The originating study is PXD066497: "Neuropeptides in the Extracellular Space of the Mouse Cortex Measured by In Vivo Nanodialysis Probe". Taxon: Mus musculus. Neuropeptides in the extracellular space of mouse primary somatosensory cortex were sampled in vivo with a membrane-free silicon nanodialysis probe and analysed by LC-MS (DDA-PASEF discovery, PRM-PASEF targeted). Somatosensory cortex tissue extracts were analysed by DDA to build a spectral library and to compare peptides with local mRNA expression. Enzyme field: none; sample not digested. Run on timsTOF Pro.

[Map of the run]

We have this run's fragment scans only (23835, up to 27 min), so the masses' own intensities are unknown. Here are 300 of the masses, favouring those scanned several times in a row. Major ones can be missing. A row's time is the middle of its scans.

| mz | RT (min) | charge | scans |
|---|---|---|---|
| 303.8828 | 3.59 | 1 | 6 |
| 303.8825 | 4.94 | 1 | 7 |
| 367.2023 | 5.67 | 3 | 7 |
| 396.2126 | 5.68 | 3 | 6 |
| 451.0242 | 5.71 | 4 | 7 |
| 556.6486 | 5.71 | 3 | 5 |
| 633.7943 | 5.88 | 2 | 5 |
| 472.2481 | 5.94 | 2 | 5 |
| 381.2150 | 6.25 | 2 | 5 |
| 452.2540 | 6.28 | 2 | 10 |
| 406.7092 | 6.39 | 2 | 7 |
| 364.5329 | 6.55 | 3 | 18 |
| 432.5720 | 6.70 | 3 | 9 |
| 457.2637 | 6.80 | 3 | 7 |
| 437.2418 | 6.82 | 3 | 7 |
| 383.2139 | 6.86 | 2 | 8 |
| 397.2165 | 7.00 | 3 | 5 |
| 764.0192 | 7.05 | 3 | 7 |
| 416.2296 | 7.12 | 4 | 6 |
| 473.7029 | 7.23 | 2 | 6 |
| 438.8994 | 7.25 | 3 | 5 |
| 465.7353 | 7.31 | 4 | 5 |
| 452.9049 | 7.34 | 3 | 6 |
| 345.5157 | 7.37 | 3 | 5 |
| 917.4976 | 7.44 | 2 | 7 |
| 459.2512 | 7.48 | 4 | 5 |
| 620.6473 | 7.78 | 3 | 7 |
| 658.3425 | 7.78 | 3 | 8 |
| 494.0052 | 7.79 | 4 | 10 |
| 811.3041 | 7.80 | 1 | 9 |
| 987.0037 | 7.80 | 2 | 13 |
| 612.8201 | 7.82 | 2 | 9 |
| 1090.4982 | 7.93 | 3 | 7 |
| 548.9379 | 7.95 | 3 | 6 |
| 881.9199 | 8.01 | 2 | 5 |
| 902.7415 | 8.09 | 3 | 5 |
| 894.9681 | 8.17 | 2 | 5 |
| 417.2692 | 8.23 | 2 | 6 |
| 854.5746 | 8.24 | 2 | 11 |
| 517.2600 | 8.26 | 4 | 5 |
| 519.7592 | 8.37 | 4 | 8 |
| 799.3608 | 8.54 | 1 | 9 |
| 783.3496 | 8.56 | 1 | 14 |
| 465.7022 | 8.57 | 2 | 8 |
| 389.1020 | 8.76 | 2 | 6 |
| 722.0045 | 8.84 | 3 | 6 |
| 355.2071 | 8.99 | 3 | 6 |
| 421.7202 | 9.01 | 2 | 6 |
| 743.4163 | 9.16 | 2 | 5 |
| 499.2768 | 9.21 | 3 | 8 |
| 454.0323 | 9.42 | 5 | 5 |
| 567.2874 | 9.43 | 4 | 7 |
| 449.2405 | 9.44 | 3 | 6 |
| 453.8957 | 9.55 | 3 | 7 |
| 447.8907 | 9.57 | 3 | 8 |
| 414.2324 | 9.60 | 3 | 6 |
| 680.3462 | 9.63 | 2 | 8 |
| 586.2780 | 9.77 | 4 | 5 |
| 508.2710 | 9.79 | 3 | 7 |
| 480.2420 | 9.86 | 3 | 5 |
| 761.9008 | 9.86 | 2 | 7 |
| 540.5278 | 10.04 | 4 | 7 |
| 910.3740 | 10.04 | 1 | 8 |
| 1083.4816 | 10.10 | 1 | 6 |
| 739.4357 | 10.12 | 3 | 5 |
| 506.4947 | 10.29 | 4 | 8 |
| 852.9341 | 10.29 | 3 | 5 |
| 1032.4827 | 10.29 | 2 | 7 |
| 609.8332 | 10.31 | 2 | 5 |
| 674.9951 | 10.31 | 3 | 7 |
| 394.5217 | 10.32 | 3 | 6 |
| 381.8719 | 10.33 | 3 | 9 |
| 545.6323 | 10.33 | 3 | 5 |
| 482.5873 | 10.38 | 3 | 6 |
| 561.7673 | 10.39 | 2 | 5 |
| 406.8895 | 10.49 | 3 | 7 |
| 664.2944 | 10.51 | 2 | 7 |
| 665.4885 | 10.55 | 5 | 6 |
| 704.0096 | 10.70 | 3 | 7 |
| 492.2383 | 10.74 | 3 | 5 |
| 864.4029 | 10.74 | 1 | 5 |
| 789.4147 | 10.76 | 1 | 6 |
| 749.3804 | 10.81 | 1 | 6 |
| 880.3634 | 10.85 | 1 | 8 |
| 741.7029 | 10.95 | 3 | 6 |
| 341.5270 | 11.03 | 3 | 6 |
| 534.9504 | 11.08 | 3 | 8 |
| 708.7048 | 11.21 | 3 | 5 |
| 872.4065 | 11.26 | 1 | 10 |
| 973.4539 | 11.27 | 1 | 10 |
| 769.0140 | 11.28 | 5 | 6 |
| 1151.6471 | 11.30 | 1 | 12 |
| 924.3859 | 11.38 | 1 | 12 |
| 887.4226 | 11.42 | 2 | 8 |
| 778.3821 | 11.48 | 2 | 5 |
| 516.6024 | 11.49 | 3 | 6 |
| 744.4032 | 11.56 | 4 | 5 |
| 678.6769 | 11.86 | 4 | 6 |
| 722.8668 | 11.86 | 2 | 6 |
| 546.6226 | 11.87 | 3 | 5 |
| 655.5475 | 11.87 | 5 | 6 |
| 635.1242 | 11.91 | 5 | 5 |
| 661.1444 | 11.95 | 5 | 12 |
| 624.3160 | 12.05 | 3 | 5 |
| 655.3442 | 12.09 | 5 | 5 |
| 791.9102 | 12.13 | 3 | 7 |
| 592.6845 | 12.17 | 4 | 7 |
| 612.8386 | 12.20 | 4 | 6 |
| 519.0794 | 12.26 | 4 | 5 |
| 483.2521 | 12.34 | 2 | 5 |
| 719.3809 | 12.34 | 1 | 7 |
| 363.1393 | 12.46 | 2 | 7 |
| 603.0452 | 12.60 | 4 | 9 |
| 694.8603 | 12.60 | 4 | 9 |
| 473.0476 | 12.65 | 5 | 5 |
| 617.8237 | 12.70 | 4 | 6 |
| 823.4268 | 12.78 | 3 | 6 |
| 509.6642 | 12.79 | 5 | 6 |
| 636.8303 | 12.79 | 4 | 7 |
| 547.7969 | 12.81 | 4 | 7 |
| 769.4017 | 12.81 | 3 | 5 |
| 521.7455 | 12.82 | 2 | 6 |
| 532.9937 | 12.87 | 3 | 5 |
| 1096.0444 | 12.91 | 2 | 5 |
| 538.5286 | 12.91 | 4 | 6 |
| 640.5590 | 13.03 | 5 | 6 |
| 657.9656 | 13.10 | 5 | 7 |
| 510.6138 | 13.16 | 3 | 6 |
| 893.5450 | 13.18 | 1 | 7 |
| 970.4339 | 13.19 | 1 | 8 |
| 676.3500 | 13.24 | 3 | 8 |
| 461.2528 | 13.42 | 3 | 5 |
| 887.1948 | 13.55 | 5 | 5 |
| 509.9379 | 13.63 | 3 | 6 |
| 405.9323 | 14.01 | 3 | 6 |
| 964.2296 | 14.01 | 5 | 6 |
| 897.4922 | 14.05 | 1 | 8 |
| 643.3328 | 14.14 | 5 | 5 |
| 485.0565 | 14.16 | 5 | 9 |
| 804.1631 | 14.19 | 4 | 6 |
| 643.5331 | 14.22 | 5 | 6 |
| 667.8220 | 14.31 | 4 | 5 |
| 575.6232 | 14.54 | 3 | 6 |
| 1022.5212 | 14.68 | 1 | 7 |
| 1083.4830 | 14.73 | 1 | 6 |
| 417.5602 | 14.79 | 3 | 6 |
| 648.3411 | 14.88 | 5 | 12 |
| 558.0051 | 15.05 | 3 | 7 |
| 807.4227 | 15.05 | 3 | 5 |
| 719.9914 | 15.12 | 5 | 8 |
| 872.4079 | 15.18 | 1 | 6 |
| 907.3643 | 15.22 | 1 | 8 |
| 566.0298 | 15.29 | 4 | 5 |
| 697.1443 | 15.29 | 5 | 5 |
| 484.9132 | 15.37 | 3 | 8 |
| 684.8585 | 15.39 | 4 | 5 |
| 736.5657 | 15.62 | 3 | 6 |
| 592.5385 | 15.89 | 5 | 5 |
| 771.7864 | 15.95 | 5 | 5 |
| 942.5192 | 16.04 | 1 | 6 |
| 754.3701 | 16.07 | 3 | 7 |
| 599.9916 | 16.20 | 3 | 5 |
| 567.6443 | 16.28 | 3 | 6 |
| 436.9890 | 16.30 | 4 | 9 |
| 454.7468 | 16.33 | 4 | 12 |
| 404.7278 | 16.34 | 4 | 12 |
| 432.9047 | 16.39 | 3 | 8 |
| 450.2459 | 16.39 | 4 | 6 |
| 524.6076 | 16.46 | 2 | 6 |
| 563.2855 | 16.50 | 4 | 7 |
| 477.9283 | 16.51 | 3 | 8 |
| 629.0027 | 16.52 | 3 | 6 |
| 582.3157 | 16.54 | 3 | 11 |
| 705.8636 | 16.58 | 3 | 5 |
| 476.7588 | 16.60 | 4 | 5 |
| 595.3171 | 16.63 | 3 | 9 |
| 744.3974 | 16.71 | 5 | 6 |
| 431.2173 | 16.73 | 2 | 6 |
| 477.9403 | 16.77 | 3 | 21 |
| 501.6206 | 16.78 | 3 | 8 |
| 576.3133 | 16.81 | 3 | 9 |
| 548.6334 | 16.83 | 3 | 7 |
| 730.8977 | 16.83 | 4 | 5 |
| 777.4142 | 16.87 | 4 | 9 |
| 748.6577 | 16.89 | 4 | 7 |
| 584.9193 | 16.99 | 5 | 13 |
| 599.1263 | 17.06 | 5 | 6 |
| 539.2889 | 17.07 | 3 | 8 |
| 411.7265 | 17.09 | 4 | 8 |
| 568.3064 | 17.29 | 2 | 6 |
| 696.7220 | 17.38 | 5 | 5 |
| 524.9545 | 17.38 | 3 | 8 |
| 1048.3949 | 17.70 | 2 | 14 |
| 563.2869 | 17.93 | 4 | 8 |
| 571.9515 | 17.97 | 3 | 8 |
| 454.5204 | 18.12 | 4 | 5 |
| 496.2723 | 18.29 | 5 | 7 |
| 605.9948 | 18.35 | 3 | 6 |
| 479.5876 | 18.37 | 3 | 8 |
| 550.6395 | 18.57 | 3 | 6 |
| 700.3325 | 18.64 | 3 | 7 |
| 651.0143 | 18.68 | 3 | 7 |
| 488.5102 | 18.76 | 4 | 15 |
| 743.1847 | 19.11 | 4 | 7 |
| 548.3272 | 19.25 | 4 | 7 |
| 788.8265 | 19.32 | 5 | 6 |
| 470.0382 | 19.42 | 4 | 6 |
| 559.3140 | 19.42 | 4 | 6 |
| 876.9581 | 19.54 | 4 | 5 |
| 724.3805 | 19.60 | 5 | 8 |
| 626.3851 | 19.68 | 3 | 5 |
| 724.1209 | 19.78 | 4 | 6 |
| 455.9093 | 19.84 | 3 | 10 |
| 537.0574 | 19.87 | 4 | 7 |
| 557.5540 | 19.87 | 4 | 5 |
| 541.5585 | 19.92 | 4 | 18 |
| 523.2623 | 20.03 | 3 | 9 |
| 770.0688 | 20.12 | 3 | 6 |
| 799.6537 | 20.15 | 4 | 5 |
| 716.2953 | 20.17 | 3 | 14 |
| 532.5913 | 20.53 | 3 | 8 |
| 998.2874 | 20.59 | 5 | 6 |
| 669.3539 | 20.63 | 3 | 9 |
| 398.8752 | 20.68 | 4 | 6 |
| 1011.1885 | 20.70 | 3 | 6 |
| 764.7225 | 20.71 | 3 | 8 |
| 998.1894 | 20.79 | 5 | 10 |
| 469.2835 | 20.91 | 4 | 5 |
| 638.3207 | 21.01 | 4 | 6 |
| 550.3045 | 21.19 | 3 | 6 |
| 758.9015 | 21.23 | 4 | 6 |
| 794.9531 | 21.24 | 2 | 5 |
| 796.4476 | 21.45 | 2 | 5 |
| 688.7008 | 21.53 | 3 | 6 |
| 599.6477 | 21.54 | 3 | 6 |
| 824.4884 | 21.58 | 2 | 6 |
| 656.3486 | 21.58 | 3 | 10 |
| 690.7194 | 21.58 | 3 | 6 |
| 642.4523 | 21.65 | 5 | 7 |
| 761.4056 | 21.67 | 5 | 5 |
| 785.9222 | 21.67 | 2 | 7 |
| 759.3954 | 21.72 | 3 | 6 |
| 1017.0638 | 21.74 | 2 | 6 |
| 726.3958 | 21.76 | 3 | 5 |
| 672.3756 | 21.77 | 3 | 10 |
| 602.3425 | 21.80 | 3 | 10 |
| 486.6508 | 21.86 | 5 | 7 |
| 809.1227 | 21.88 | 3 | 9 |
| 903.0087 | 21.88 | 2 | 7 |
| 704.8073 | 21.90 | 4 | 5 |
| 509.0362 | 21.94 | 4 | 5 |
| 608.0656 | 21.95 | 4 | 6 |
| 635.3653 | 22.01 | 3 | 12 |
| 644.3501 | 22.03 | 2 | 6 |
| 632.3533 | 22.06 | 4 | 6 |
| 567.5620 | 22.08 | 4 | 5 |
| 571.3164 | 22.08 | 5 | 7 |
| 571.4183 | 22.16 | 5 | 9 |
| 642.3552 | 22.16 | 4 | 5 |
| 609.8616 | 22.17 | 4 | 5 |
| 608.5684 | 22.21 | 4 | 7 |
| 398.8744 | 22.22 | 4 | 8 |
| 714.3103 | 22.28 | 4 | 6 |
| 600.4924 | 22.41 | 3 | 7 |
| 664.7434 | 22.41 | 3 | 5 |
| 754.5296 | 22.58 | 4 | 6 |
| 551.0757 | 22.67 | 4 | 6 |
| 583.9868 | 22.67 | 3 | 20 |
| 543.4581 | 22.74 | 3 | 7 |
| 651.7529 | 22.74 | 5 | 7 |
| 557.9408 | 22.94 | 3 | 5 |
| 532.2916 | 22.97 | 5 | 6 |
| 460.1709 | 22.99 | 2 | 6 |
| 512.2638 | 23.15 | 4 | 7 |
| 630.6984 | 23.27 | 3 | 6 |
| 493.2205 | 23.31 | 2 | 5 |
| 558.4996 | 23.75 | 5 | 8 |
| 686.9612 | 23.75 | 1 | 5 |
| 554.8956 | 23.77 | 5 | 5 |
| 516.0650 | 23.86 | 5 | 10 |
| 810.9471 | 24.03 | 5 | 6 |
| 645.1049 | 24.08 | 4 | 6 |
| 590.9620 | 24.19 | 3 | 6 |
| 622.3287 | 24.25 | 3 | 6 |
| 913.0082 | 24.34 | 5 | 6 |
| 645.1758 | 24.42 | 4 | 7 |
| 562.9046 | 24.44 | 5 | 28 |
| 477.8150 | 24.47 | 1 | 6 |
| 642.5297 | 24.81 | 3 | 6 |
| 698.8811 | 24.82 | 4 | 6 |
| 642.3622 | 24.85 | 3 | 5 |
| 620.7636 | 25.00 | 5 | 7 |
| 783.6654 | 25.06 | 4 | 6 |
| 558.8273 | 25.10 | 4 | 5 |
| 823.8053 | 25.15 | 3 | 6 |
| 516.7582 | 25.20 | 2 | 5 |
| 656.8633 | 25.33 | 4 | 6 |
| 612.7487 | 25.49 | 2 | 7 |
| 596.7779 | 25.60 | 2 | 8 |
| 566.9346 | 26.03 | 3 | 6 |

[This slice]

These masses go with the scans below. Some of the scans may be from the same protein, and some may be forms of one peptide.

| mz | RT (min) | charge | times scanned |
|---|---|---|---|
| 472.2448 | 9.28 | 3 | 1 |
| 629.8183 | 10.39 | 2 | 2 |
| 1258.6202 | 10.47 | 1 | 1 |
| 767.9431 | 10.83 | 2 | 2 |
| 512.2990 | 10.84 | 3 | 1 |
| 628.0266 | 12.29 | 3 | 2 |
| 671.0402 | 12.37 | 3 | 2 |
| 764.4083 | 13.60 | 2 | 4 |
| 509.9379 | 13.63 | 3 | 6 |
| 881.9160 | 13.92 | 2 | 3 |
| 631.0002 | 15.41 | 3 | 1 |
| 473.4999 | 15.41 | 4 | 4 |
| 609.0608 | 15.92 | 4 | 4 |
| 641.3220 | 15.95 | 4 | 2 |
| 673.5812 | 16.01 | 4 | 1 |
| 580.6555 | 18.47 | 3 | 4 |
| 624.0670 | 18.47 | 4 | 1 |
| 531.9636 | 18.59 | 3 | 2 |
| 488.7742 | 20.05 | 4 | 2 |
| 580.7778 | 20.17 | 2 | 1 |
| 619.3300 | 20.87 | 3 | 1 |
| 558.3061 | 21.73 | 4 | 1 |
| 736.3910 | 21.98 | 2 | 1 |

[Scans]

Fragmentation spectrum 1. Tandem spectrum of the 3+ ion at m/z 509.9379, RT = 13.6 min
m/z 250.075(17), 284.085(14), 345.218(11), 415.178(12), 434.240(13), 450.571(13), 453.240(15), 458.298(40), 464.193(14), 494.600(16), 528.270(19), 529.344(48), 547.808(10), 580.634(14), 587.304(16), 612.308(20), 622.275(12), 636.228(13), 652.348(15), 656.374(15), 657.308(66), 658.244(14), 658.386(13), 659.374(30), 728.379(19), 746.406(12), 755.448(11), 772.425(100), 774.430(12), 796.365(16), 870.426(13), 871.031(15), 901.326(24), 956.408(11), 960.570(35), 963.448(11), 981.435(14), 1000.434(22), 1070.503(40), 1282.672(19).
Fragment assignments: 345.218 y3 +GRL; 458.298 y4 +L; 529.344 y5 +A; 658.386 y6 +E; 772.425 y8 +GG; 528.270 b5; 657.308 b6 +E; 870.426 b9 +VGG; 1070.503 b11 +EA; 796.365 b8-17; 612.308 b13-17(2+); 415.178 internal-ADEV
Candidates: {"KVNADEVGGEALGRL": "99%"}
From: Beta-globin (Hbb-bs, A8DUK4)

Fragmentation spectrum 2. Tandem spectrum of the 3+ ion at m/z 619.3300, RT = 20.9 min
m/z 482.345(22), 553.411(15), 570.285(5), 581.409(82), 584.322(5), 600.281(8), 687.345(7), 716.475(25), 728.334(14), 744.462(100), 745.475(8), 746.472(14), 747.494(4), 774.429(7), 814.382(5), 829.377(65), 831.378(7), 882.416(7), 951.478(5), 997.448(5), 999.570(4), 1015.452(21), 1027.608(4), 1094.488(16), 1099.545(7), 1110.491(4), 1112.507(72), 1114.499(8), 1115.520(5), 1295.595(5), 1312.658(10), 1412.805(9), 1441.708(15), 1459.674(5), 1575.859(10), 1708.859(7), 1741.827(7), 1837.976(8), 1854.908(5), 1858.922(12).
Fragment assignments: 600.281 y4; 728.334 y5 +Q; 829.377 y6 +T; 1015.452 y7 +W; 1112.507 y8 +P; 482.345 b4; 581.409 b5 +V; 744.462 b6 +Y; 1027.608 b8 +PW; 1412.805 b11 +TQR; 1575.859 b12 +Y; 997.448 y7-18; 1094.488 y8-18; 553.411 a5; 716.475 a6
Candidates: {"RLLVVYPWTQRYFD": "99%"}
From: Beta-globin (Hbb-bs, A8DUK4) (or a close relative)

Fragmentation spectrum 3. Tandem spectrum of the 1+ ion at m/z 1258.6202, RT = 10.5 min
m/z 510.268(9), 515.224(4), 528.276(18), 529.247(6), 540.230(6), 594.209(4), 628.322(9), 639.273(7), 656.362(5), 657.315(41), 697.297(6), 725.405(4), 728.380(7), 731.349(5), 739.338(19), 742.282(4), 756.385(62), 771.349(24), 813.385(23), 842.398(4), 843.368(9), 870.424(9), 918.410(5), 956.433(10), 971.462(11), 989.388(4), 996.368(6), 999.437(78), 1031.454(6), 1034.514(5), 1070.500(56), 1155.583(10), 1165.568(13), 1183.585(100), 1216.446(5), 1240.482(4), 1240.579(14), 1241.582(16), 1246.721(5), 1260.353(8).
Compared with scan 1, the neutral mass is about 269.18 Da lighter. Recurring here: that scan's b5, b6, b9 and b11.
Fragment assignments: 731.349 y8; 1031.454 y11 +NAD; 528.276 b5; 657.315 b6 +E; 756.385 b7 +V; 870.424 b9 +GG; 1070.500 b11 +EA; 1183.585 b12 +L; 1165.568 b12-18; 1155.583 a12; 1241.582 parent-17
Candidates: {"KVNADEVGGEALG": "99%"}
From: Beta-globin (Hbb-bs, A8DUK4)

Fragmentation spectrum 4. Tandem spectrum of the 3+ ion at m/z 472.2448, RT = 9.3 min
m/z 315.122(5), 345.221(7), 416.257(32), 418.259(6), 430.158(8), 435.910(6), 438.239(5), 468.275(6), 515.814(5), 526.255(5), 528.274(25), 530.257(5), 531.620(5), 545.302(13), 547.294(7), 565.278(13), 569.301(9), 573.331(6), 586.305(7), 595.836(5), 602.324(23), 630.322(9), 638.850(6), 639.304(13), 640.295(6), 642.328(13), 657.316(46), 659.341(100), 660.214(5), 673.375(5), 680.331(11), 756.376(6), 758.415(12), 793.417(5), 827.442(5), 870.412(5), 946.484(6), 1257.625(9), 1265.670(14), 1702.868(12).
Compared with scan 1, this peptide measures about 113.08 Da lighter. Recurring here: that scan's b5, b6 and b9. Moved by the same mass: scan 1's y4 to 345.221 (y3 here), y5 to 416.257 (y4 here), y6 to 545.302 (y5 here), y8 to 659.341 (y7 here).
Fragment assignments: 345.221 y3 +LGR; 416.257 y4 +A; 545.302 y5 +E; 602.324 y6 +G; 659.341 y7 +G; 758.415 y8 +V; 528.274 b5; 657.316 b6 +E; 756.376 b7 +V; 870.412 b9 +GG; 642.328 y7-17; 639.304 b6-18; 640.295 b6-17
Candidates: {"KVNADEVGGEALGR": "99%"}
From: Beta-globin (Hbb-bs, A8DUK4)

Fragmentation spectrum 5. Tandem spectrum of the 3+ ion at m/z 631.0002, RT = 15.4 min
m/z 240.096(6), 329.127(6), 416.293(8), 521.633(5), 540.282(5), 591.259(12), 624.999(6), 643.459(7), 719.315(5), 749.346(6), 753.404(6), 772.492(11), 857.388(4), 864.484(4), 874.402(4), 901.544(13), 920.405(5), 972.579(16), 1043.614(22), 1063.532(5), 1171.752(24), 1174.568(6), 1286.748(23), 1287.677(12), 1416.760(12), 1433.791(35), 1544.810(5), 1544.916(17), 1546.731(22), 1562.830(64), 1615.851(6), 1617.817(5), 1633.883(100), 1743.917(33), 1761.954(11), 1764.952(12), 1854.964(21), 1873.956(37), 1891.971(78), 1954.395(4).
Fragment assignments: 416.293 y3 +RLK; 643.459 y5 +VK; 772.492 y6 +E; 901.544 y7 +E; 972.579 y8 +A; 1043.614 y9 +A; 1286.748 y11 +DK; 1433.791 y12 +F; 1562.830 y13 +E; 1633.883 y14 +A; 1761.954 y15 +Q; 1416.760 y12-17; 1615.851 y14-18; 1743.917 y15-18; 240.096 b2-18; 624.999 parent-18(3+)
Candidates: {"[+42.0106]-SQAEFDKAAEEVKRLK": "99%"}
From: Acyl-CoA-binding protein (Dbi, P31786)

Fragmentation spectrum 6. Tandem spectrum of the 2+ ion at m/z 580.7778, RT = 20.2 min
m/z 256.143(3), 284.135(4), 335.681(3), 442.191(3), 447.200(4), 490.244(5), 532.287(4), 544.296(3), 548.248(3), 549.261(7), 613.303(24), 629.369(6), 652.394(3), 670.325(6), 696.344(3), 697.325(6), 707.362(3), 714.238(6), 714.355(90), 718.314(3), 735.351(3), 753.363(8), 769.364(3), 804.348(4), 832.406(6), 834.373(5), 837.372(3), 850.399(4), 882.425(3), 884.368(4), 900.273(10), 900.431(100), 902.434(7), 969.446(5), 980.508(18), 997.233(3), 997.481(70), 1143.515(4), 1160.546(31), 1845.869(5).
Fragment assignments: 613.303 y4; 714.355 y5 +T; 900.431 y6 +W; 997.481 y7 +P; 447.200 b3 +YPW; 548.248 b4 +T; 832.406 b6 +QR; 696.344 y5-18; 697.325 y5-17; 882.425 y6-18; 490.244 y7-18(2+); 1160.546 parent; 256.143 internal-PW-28; 284.135 internal-PW
Candidates: {"YPWTQRYF": "95%"}
From: Beta-globin (Hbb-bs, A8DUK4) (or a close relative)

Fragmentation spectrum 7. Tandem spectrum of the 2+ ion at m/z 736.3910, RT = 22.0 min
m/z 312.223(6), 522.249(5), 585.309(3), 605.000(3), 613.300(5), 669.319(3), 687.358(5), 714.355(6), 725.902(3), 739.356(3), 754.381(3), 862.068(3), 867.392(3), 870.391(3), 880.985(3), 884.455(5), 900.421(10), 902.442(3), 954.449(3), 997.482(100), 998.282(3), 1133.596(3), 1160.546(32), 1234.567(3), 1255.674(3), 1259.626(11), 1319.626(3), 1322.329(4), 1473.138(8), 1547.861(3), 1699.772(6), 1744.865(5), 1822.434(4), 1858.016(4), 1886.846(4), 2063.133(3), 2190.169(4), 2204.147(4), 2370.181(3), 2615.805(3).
Compared with scan 6, this peptide measures about 311.23 Da heavier. Shared peaks include that scan's y4, y5, y6 and y7.
Fragment assignments: 613.300 y4; 714.355 y5 +T; 900.421 y6 +W; 997.482 y7 +P; 1160.546 y8 +Y; 1259.626 y9 +V; 312.223 b3 +LVV
Candidates: {"LVVYPWTQRYF": "99%"}
From: Beta-globin (Hbb-bs, A8DUK4) (or a close relative)

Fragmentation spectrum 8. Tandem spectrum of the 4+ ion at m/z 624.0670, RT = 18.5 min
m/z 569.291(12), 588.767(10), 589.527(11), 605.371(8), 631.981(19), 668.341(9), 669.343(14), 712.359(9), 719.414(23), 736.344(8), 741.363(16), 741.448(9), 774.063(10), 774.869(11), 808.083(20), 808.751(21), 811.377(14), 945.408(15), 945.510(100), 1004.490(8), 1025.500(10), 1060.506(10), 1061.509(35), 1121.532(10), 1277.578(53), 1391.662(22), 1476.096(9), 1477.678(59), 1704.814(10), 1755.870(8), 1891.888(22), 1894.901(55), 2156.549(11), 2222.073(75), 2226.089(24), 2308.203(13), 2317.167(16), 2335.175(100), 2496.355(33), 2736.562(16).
Fragment assignments: 605.371 y5; 719.414 y6 +N; 945.510 y8 +PE; 1755.870 y15; 669.343 y17(3+) +LH; 712.359 y18(3+) +E; 2222.073 y19 +S; 741.363 y19(3+); 2335.175 y20 +L; 808.083 y21(3+) +S; 774.869 b14(2+); 2317.167 y20-18
Candidates: {"ASLSELHCDKLHVDPENFRLLG": "90%"}
From: Beta-globin (Hbb-bs, A8DUK4) (or a close relative)

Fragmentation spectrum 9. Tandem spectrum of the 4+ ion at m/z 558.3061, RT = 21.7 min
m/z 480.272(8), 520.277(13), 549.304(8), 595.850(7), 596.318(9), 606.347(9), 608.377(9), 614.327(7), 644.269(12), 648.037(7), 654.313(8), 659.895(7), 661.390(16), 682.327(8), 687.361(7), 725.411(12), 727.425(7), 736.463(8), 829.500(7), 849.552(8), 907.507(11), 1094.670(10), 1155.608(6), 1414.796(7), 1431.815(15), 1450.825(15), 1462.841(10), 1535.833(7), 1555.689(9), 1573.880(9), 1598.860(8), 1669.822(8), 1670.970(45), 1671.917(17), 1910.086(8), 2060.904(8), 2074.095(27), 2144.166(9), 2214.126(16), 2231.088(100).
Fragment assignments: 608.377 y5; 736.463 y6 +K; 849.552 y7 +L; 725.411 y12(2+); 682.327 b6; 1431.815 y12-18
Candidates: {"SAMKTYVEKVDELKKKYGI": "90%"}
From: Acyl-CoA-binding protein (Dbi, P31786)

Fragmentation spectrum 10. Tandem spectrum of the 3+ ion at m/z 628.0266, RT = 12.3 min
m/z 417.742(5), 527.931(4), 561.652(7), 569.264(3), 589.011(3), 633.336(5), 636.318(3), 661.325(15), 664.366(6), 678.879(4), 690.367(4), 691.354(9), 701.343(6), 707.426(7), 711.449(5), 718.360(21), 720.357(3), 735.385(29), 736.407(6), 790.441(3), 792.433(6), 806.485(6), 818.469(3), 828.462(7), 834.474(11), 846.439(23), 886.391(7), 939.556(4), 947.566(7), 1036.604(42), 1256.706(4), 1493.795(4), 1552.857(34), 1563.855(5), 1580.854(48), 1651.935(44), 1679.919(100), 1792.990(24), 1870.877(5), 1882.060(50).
Fragment assignments: 711.449 y7; 939.556 y9 +ID; 1036.604 y10 +P; 661.325 b6; 718.360 b7 +G; 846.439 b8 +K; 664.366 b12(2+); 1580.854 b15 +GPV; 1679.919 b16 +V; 1792.990 b17 +L; 701.343 b7-17; 1563.855 b15-17; 690.367 a7; 1552.857 a15; 1651.935 a16; 1882.060 parent
Candidates: {"RVFNGSGKPIDRGPVVLA": "90%"}
From: V-type proton ATPase subunit B, brain isoform (Atp6v1b2, P62814)

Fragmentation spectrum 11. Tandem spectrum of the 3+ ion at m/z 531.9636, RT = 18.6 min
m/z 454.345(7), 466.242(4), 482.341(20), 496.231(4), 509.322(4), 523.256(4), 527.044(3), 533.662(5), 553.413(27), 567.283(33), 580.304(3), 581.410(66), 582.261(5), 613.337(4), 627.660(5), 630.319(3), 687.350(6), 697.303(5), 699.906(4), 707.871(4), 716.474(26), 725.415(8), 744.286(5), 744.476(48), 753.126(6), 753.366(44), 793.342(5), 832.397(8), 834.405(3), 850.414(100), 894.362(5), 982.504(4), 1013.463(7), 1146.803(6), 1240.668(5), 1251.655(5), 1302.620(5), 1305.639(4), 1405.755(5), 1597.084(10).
Relative to scan 2, this peptide measures about 262.10 Da lighter. The peaks in common include scan 2's b4, b5 and b6. Moved by the same mass: that scan's y5 to 466.242 (y3 here), y6 to 567.283 (y4 here), y7 to 753.366 (y5 here), y8 to 850.414 (y6 here).
Fragment assignments: 466.242 y3 +QRY; 567.283 y4 +T; 753.366 y5 +W; 850.414 y6 +P; 1013.463 y7 +Y; 482.341 b4; 581.410 b5 +V; 744.476 b6 +Y; 832.397 y6-18; 454.345 a4; 553.413 a5; 716.474 a6
Candidates: {"RLLVVYPWTQRY": "99%"}
From: Beta-globin (Hbb-bs, A8DUK4) (or a close relative)

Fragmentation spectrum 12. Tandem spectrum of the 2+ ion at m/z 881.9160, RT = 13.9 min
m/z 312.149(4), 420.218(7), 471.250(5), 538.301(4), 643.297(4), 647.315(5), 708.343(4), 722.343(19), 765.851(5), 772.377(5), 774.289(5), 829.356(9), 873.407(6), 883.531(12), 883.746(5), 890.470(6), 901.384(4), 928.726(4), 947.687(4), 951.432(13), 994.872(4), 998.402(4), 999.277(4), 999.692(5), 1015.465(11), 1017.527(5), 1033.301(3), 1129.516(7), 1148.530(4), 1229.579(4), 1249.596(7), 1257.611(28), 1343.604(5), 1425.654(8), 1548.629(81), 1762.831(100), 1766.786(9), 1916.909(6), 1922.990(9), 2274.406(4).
Fragment assignments: 420.218 y3 +KWS; 890.470 y7; 1249.596 y10 +TEE; 1343.604 b12; 873.407 parent-17(2+); 1762.831 parent
Candidates: {"DVPAMTEEDKNIKWS": "60%"}
From: Elongation factor Tu, mitochondrial (Tufm, Q8BFR5), if the peptide is right

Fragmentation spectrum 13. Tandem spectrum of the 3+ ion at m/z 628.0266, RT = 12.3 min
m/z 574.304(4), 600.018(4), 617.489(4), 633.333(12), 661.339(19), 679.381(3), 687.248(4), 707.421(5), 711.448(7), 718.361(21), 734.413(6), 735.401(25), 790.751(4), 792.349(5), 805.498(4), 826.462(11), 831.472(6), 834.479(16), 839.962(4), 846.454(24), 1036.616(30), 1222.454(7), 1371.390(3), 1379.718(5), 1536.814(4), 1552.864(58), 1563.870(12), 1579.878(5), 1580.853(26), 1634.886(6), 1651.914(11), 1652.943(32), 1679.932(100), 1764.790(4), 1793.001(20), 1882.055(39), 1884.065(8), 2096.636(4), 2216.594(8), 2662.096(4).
The same precursor as scan 10 and at about the same time. The peaks in common include scan 10's b6, b7, b8, b15, b16, b17, y7 and y10.
Fragment assignments: 711.448 y7; 826.462 y8 +D; 1036.616 y10 +PI; 574.304 b5; 661.339 b6 +S; 718.361 b7 +G; 846.454 b8 +K; 1580.853 b15; 1679.932 b16 +V; 1793.001 b17 +L; 831.472 b16-18(2+); 1552.864 a15; 1882.055 parent
Candidates: {"RVFNGSGKPIDRGPVVLA": "99%"}
From: V-type proton ATPase subunit B, brain isoform (Atp6v1b2, P62814)

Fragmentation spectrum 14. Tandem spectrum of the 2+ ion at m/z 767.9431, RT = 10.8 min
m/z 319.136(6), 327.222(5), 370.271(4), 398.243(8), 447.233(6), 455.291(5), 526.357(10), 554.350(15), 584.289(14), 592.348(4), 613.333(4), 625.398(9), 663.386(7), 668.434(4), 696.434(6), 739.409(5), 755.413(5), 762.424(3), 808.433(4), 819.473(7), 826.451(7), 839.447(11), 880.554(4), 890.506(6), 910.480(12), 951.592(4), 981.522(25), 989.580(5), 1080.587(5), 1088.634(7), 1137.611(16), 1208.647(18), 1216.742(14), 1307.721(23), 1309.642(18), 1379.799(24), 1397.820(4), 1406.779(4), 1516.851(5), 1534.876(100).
Fragment assignments: 319.136 y2 +YH; 447.233 y3 +K; 584.289 y4 +H; 839.447 y7 +ALA; 910.480 y8 +A; 981.522 y9 +A; 1080.587 y10 +V; 1137.611 y11 +G; 1208.647 y12 +A; 1307.721 y13 +V; 1406.779 y14 +V; 455.291 b5; 625.398 b7 +VA; 696.434 b8 +A; 880.554 b10 +AL; 951.592 b11 +A; 1088.634 b12 +H; 1216.742 b13 +K; 1379.799 b14 +Y; 1534.876 parent
Candidates: {"KVVAGVAAALAHKYH": "99%"}
From: Beta-globin (Hbb-bs, A8DUK4)

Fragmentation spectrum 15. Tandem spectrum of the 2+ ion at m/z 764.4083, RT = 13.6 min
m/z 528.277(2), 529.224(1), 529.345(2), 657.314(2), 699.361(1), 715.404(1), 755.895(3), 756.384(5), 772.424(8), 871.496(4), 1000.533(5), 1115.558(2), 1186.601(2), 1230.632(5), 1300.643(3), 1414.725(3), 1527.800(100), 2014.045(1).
Same neutral mass as scan 1, in a different charge state and at about the same time. The peaks in common include scan 1's b5, b6, y5 and y8.
Fragment assignments: 529.345 y5; 715.404 y7 +GE; 772.424 y8 +G; 871.496 y9 +V; 1000.533 y10 +E; 1115.558 y11 +D; 1186.601 y12 +A; 1300.643 y13 +N; 528.277 b5; 657.314 b6 +E; 756.384 b7 +V; 755.895 parent-17(2+); 1527.800 parent
Candidates: {"KVNADEVGGEALGRL": "99%"}
From: Beta-globin (Hbb-bs, A8DUK4)

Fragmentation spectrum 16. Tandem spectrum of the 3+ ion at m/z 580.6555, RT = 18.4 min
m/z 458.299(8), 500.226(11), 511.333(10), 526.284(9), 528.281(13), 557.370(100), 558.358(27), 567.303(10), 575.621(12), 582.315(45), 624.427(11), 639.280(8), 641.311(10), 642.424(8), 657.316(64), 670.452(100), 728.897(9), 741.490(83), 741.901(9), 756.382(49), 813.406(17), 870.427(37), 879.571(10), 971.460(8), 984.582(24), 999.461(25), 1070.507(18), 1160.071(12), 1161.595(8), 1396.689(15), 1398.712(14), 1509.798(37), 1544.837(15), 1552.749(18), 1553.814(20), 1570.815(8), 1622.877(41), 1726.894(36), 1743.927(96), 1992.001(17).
Relative to scan 15, the neutral mass is about 212.14 Da heavier. The peaks in common include that scan's b5, b6 and b7. Moved by the same mass: that scan's y5 to 741.490 (y7 here), y8 to 984.582 (y10 here).
Fragment assignments: 557.370 y5; 670.452 y6 +L; 741.490 y7 +A; 984.582 y10 +GGE; 528.281 b5; 657.316 b6 +E; 756.382 b7 +V; 813.406 b8 +G; 870.427 b9 +G; 999.461 b10 +E; 1070.507 b11 +A; 1396.689 b14 +LGR; 1509.798 b15 +L; 1622.877 b16 +L
Candidates: {"KVNADEVGGEALGRLLV": "99%"}
From: Beta-globin (Hbb-bs, A8DUK4)

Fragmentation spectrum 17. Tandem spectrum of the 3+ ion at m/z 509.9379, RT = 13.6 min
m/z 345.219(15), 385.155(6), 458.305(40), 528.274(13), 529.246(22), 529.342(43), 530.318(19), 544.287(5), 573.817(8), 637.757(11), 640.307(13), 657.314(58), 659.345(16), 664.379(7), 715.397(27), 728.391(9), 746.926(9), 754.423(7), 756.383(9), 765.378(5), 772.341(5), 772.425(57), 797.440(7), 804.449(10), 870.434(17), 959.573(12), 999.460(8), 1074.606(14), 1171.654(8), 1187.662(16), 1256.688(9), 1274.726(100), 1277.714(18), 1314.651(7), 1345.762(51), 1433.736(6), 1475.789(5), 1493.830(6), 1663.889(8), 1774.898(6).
Same precursor as scan 1 and at about the same time. Recurring here: that scan's b5, b6, y3, y4, y5 and y8.
Fragment assignments: 345.219 y3 +GRL; 458.305 y4 +L; 529.342 y5 +A; 715.397 y7 +GE; 772.425 y8 +G; 528.274 b5; 657.314 b6 +E; 756.383 b7 +V; 999.460 b10 +GGE; 728.391 a7
Candidates: {"KVNADEVGGEALGRL": "99%"}
From: Beta-globin (Hbb-bs, A8DUK4)

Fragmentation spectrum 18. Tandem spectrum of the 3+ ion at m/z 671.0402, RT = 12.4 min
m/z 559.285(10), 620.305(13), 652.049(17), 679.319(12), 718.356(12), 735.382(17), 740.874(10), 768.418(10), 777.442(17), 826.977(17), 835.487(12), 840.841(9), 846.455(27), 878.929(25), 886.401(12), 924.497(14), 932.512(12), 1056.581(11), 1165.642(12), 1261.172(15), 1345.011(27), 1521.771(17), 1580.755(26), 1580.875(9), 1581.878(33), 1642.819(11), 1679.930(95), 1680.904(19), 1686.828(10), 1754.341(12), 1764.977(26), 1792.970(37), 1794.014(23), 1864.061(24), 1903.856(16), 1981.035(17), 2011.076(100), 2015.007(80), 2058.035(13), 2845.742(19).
Compared with scan 10, the neutral mass is about 129.04 Da heavier. Recurring here: scan 10's b7, b8, b15 and b16. Moved by the same mass: that scan's y10 to 1165.642 (y11 here).
Fragment assignments: 1165.642 y11; 718.356 b7; 846.455 b8 +K; 1056.581 b10 +PI; 1580.875 b15; 1679.930 b16 +V; 1864.061 b18 +LA
Candidates: {"RVFNGSGKPIDRGPVVLAE": "90%"}
From: V-type proton ATPase subunit B, brain isoform (Atp6v1b2, P62814)

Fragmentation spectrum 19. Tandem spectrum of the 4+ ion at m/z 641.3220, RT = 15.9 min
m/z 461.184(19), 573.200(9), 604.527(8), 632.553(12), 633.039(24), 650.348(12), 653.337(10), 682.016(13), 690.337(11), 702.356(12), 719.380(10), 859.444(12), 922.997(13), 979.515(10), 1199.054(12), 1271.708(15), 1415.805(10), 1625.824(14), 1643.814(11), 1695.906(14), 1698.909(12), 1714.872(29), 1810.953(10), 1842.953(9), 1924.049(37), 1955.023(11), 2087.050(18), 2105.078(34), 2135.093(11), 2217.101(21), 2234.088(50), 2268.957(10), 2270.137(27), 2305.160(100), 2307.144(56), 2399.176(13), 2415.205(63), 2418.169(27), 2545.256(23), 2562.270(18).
Compared with scan 5, this peptide measures about 671.28 Da heavier. Moved by the same mass: scan 5's y9 to 1714.872 (y15 here), y12 to 2105.078 (y18 here), y13 to 2234.088 (y19 here), y14 to 2305.160 (y20 here).
Fragment assignments: 461.184 y4; 1643.814 y14; 1714.872 y15 +A; 1842.953 y16 +K; 979.515 y17(2+) +D; 653.337 y17(3+); 2105.078 y18 +F; 702.356 y18(3+); 2234.088 y19 +E; 2305.160 y20 +A; 2415.205 b21; 1625.824 y14-18; 2087.050 y18-18; 2217.101 y19-17
Candidates: {"[+42.0106]-SQAEFDKAAEEVKRLKTQPTDE": "90%"}
From: Acyl-CoA-binding protein (Dbi, P31786)

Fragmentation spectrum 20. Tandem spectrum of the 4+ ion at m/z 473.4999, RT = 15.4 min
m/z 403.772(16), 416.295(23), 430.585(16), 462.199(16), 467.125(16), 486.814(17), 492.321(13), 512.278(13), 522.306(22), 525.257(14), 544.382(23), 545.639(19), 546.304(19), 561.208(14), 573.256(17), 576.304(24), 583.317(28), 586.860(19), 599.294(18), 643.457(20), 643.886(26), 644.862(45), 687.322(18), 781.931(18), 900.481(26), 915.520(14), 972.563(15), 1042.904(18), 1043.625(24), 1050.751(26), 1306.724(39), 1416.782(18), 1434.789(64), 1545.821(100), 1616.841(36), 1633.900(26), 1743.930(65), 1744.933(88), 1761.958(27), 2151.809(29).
Same neutral mass as scan 5, in a different charge state and at about the same time. Recurring here: scan 5's y3, y5, y9, y14 and y15.
Fragment assignments: 416.295 y3 +RLK; 643.457 y5 +VK; 1043.625 y9; 522.306 y9(2+); 643.886 y11(2+) +DK; 781.931 y13(2+) +EF; 1633.900 y14 +A; 1761.958 y15 +Q; 1416.782 y12-17; 1545.821 y13-17; 1616.841 y14-17; 1743.930 y15-18; 1744.933 y15-17
Candidates: {"[+42.0106]-SQAEFDKAAEEVKRLK": "90%"}
From: Acyl-CoA-binding protein (Dbi, P31786)

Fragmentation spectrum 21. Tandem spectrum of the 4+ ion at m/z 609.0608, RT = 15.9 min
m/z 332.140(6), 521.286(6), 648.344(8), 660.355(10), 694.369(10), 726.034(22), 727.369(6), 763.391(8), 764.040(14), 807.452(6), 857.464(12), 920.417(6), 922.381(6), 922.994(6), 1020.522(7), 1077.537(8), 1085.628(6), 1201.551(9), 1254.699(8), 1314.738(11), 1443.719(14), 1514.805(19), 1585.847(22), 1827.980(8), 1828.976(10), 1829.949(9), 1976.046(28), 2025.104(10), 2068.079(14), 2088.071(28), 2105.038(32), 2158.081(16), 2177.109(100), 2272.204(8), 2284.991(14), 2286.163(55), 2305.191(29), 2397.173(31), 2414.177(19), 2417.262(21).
Against scan 19, the neutral mass is about 129.04 Da lighter. Moved by the same mass: scan 19's y4 to 332.140 (y3 here), y15 to 1585.847 (y14 here), y18 to 1976.046 (y17 here), y19 to 2105.038 (y18 here).
Fragment assignments: 332.140 y3 +PTD; 1314.738 y11; 1514.805 y13 +AE; 1585.847 y14 +A; 857.464 y15(2+) +K; 1828.976 y16 +D; 1976.046 y17 +F; 2105.038 y18 +E; 726.034 y19(3+) +A; 2088.071 y18-17; 2158.081 y19-18; 2286.163 y20-18
Candidates: {"[+42.0106]-SQAEFDKAAEEVKRLKTQPTD": "90%"}
From: Acyl-CoA-binding protein (Dbi, P31786)

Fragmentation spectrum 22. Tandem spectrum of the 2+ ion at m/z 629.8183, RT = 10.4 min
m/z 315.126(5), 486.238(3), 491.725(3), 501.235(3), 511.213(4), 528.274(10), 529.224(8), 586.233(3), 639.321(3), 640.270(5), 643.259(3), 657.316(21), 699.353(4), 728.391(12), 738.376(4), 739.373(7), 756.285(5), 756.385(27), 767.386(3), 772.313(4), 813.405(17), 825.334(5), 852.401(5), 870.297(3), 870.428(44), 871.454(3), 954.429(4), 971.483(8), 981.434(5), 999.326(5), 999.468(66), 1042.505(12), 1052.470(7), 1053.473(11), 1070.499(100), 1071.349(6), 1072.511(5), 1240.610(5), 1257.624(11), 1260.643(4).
Same neutral mass as scan 3, in a different charge state and at about the same time. Shared peaks include that scan's b5, b6, b7, b9 and b11.
Fragment assignments: 528.274 b5; 657.316 b6 +E; 756.385 b7 +V; 813.405 b8 +G; 870.428 b9 +G; 999.468 b10 +E; 1070.499 b11 +A; 738.376 b7-18; 491.725 b10-17(2+); 1053.473 b11-17; 728.391 a7; 1042.505 a11; 315.126 internal-GGEA
Candidates: {"KVNADEVGGEALG": "99%"}
From: Beta-globin (Hbb-bs, A8DUK4)

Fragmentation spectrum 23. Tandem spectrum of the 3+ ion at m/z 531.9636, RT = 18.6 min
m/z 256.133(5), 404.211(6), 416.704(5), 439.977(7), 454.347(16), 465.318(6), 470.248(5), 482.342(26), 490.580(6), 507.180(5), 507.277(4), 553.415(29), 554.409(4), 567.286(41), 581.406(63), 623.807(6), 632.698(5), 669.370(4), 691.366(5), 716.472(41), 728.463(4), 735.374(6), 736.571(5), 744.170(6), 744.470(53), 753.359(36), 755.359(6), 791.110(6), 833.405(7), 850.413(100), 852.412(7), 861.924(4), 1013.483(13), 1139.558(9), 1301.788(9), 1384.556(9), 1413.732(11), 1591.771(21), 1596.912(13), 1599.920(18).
The same precursor as scan 11 and at about the same time. The peaks in common include that scan's b4, b5, b6, y4, y5, y6 and y7.
Fragment assignments: 567.286 y4; 753.359 y5 +W; 850.413 y6 +P; 1013.483 y7 +Y; 482.342 b4; 581.406 b5 +V; 744.470 b6 +Y; 416.704 y6-18(2+); 465.318 b4-17; 454.347 a4; 553.415 a5; 716.472 a6
Candidates: {"RLLVVYPWTQRY": "90%"}
From: Beta-globin (Hbb-bs, A8DUK4) (or a close relative)

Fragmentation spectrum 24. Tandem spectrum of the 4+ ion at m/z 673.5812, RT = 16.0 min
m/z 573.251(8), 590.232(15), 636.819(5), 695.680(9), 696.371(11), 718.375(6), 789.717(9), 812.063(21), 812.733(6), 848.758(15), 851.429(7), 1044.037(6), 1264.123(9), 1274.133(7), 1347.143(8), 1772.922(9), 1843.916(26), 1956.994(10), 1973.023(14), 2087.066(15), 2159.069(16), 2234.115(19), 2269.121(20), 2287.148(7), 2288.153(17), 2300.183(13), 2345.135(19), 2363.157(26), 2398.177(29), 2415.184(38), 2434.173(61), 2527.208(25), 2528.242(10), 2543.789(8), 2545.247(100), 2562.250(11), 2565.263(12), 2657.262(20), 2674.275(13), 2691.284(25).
Compared with scan 19, the neutral mass is about 129.04 Da heavier. Shared peaks include that scan's b21. Moved by the same mass, divided by the ion's charge: that scan's y4 to 590.232 (y5 here), y15 to 1843.916 (y16 here), y17(2+) to 1044.037 (y18(2+) here), y18 to 2234.115 (y19 here), y19 to 2363.157 (y20 here).
Fragment assignments: 590.232 y5; 851.429 y14(2+); 1772.922 y15 +A; 1843.916 y16 +A; 2087.066 y18 +DK; 1044.037 y18(2+); 696.371 y18(3+); 2234.115 y19 +F; 2363.157 y20 +E; 2434.173 y21 +A; 812.063 y21(3+); 2562.250 y22 +Q; 2300.183 b20; 2415.184 b21 +D; 848.758 b22(3+) +E; 2345.135 y20-18; 2545.247 y22-17; 1956.994 b17-17; 2398.177 b21-17; 2527.208 b22-17; 1264.123 b22-17(2+); 2691.284 parent
Candidates: {"[+42.0106]-SQAEFDKAAEEVKRLKTQPTDEE": "99%"}
From: Acyl-CoA-binding protein (Dbi, P31786)

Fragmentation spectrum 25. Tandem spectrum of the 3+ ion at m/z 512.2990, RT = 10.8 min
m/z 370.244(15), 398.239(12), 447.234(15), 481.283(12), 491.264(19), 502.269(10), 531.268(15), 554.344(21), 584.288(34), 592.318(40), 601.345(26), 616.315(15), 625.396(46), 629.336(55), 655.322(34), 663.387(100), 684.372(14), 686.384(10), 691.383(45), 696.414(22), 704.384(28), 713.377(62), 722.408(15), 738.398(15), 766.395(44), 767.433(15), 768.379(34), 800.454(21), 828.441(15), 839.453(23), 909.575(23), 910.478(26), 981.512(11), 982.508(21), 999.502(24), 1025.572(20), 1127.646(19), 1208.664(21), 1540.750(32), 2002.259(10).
Same neutral mass as scan 14, in a different charge state and at about the same time. The peaks in common include that scan's b7, y3, y4, y7, y8, y9 and y12.
Fragment assignments: 447.234 y3 +KYH; 584.288 y4 +H; 655.322 y5 +A; 839.453 y7 +AL; 910.478 y8 +A; 981.512 y9 +A; 491.264 y9(2+); 1208.664 y12 +AGV; 625.396 b7
Candidates: {"KVVAGVAAALAHKYH": "99%"}
From: Beta-globin (Hbb-bs, A8DUK4)

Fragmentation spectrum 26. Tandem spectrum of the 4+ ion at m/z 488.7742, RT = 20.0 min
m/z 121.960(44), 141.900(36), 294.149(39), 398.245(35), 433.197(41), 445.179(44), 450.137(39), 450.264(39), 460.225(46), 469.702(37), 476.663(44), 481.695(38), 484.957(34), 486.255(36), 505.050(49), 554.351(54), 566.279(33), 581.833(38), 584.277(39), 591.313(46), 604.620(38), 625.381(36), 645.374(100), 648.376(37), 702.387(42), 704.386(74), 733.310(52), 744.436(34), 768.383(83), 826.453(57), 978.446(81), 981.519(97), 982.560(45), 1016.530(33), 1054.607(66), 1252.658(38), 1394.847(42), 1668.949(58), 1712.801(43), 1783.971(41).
Fragment assignments: 981.519 y9; 645.374 b6; 744.436 b7 +V
Candidates: {"AAFQKVVAGVAAALAHKYH": "60%"}
From: Beta-globin (Hbb-bs, A8DUK4), if the peptide is right

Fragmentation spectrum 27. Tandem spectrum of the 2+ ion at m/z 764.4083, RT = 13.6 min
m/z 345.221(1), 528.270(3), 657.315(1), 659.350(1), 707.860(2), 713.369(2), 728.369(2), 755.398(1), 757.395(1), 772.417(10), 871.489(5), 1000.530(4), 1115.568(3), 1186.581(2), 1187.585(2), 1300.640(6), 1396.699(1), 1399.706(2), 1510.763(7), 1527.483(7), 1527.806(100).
The same precursor as scan 15 and at about the same time. The peaks in common include that scan's b5, b6, y8, y9, y10, y11, y12 and y13.
Fragment assignments: 345.221 y3 +GRL; 772.417 y8; 871.489 y9 +V; 1000.530 y10 +E; 1115.568 y11 +D; 1186.581 y12 +A; 1300.640 y13 +N; 1399.706 y14 +V; 528.270 b5; 657.315 b6 +E; 1396.699 b14; 755.398 parent-18(2+); 1187.585 y12 iso1
Candidates: {"KVNADEVGGEALGRL": "99%"}
From: Beta-globin (Hbb-bs, A8DUK4)

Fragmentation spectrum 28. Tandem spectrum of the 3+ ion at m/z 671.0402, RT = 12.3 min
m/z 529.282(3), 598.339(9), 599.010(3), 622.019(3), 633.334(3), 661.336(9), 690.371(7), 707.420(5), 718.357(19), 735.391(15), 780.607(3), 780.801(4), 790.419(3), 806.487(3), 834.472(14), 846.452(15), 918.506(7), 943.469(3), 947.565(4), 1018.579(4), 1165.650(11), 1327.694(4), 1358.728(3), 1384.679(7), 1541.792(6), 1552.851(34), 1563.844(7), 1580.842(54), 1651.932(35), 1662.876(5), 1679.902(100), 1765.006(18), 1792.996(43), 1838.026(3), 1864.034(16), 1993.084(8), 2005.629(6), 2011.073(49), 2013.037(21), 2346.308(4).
Same precursor as scan 18 and at about the same time. Recurring here: that scan's b7, b8, b15, b16, b18 and y11.
Fragment assignments: 1165.650 y11; 661.336 b6; 718.357 b7 +G; 846.452 b8 +K; 1327.694 b12; 1580.842 b15 +GPV; 1679.902 b16 +V; 1792.996 b17 +L; 1864.034 b18 +A; 1563.844 b15-17; 1662.876 b16-17; 1552.851 a15; 1651.932 a16; 1765.006 a17
Candidates: {"RVFNGSGKPIDRGPVVLAE": "90%"}
From: V-type proton ATPase subunit B, brain isoform (Atp6v1b2, P62814)

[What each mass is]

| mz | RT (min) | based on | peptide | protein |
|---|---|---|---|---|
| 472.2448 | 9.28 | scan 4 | KVNADEVGGEALGR | Hbb-bs |
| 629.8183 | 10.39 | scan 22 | KVNADEVGGEALG | Hbb-bs |
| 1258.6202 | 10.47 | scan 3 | KVNADEVGGEALG | Hbb-bs |
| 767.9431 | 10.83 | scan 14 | KVVAGVAAALAHKYH | Hbb-bs |
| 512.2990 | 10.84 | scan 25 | KVVAGVAAALAHKYH | Hbb-bs |
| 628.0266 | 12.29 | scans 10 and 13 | RVFNGSGKPIDRGPVVLA | Atp6v1b2 |
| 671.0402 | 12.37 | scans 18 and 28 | RVFNGSGKPIDRGPVVLAE | Atp6v1b2 |
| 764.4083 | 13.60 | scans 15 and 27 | KVNADEVGGEALGRL | Hbb-bs |
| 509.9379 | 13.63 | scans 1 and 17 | KVNADEVGGEALGRL | Hbb-bs |
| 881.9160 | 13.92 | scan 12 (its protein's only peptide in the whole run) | DVPAMTEEDKNIKWS (uncertain) | Tufm, if the peptide is right (rests on one peptide) |
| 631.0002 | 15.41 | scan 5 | [+42.0106]-SQAEFDKAAEEVKRLK | Dbi |
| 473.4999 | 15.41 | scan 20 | [+42.0106]-SQAEFDKAAEEVKRLK | Dbi |
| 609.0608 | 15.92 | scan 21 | [+42.0106]-SQAEFDKAAEEVKRLKTQPTD | Dbi |
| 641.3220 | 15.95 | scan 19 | [+42.0106]-SQAEFDKAAEEVKRLKTQPTDE | Dbi |
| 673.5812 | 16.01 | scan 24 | [+42.0106]-SQAEFDKAAEEVKRLKTQPTDEE | Dbi |
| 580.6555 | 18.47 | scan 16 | KVNADEVGGEALGRLLV | Hbb-bs |
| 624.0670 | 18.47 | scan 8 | ASLSELHCDKLHVDPENFRLLG | Hbb-bs (or a close relative) |
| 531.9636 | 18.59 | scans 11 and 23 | RLLVVYPWTQRY | Hbb-bs (or a close relative) |
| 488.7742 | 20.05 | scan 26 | AAFQKVVAGVAAALAHKYH (uncertain) | Hbb-bs, if the peptide is right |
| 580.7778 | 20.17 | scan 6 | YPWTQRYF | Hbb-bs (or a close relative) |
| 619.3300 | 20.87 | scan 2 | RLLVVYPWTQRYFD | Hbb-bs (or a close relative) |
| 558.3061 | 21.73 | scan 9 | SAMKTYVEKVDELKKKYGI | Dbi |
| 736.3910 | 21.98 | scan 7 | LVVYPWTQRYF | Hbb-bs (or a close relative) |

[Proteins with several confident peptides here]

- Scans 1, 2, 3, 4, 6, 7, 8, 11, 14, 15, 16, 17, 22, 23, 25 and 27: 10 peptides of Beta-globin (Hbb-bs, A8DUK4). These scans cover residues 18-44, 87-108 and 133-147 of its 147 residues. 5 of the peptides could also come from a close relative. Scan 26 may belong here too.
- Scans 5, 9, 19, 20, 21 and 24: 5 peptides of Acyl-CoA-binding protein (Dbi, P31786). These scans cover residues 2-24 and 69-87 of its 87 residues.
- Scans 10, 13, 18 and 28: 2 peptides of V-type proton ATPase subunit B, brain isoform (Atp6v1b2, P62814). These scans cover residues 130-148 of its 511 residues.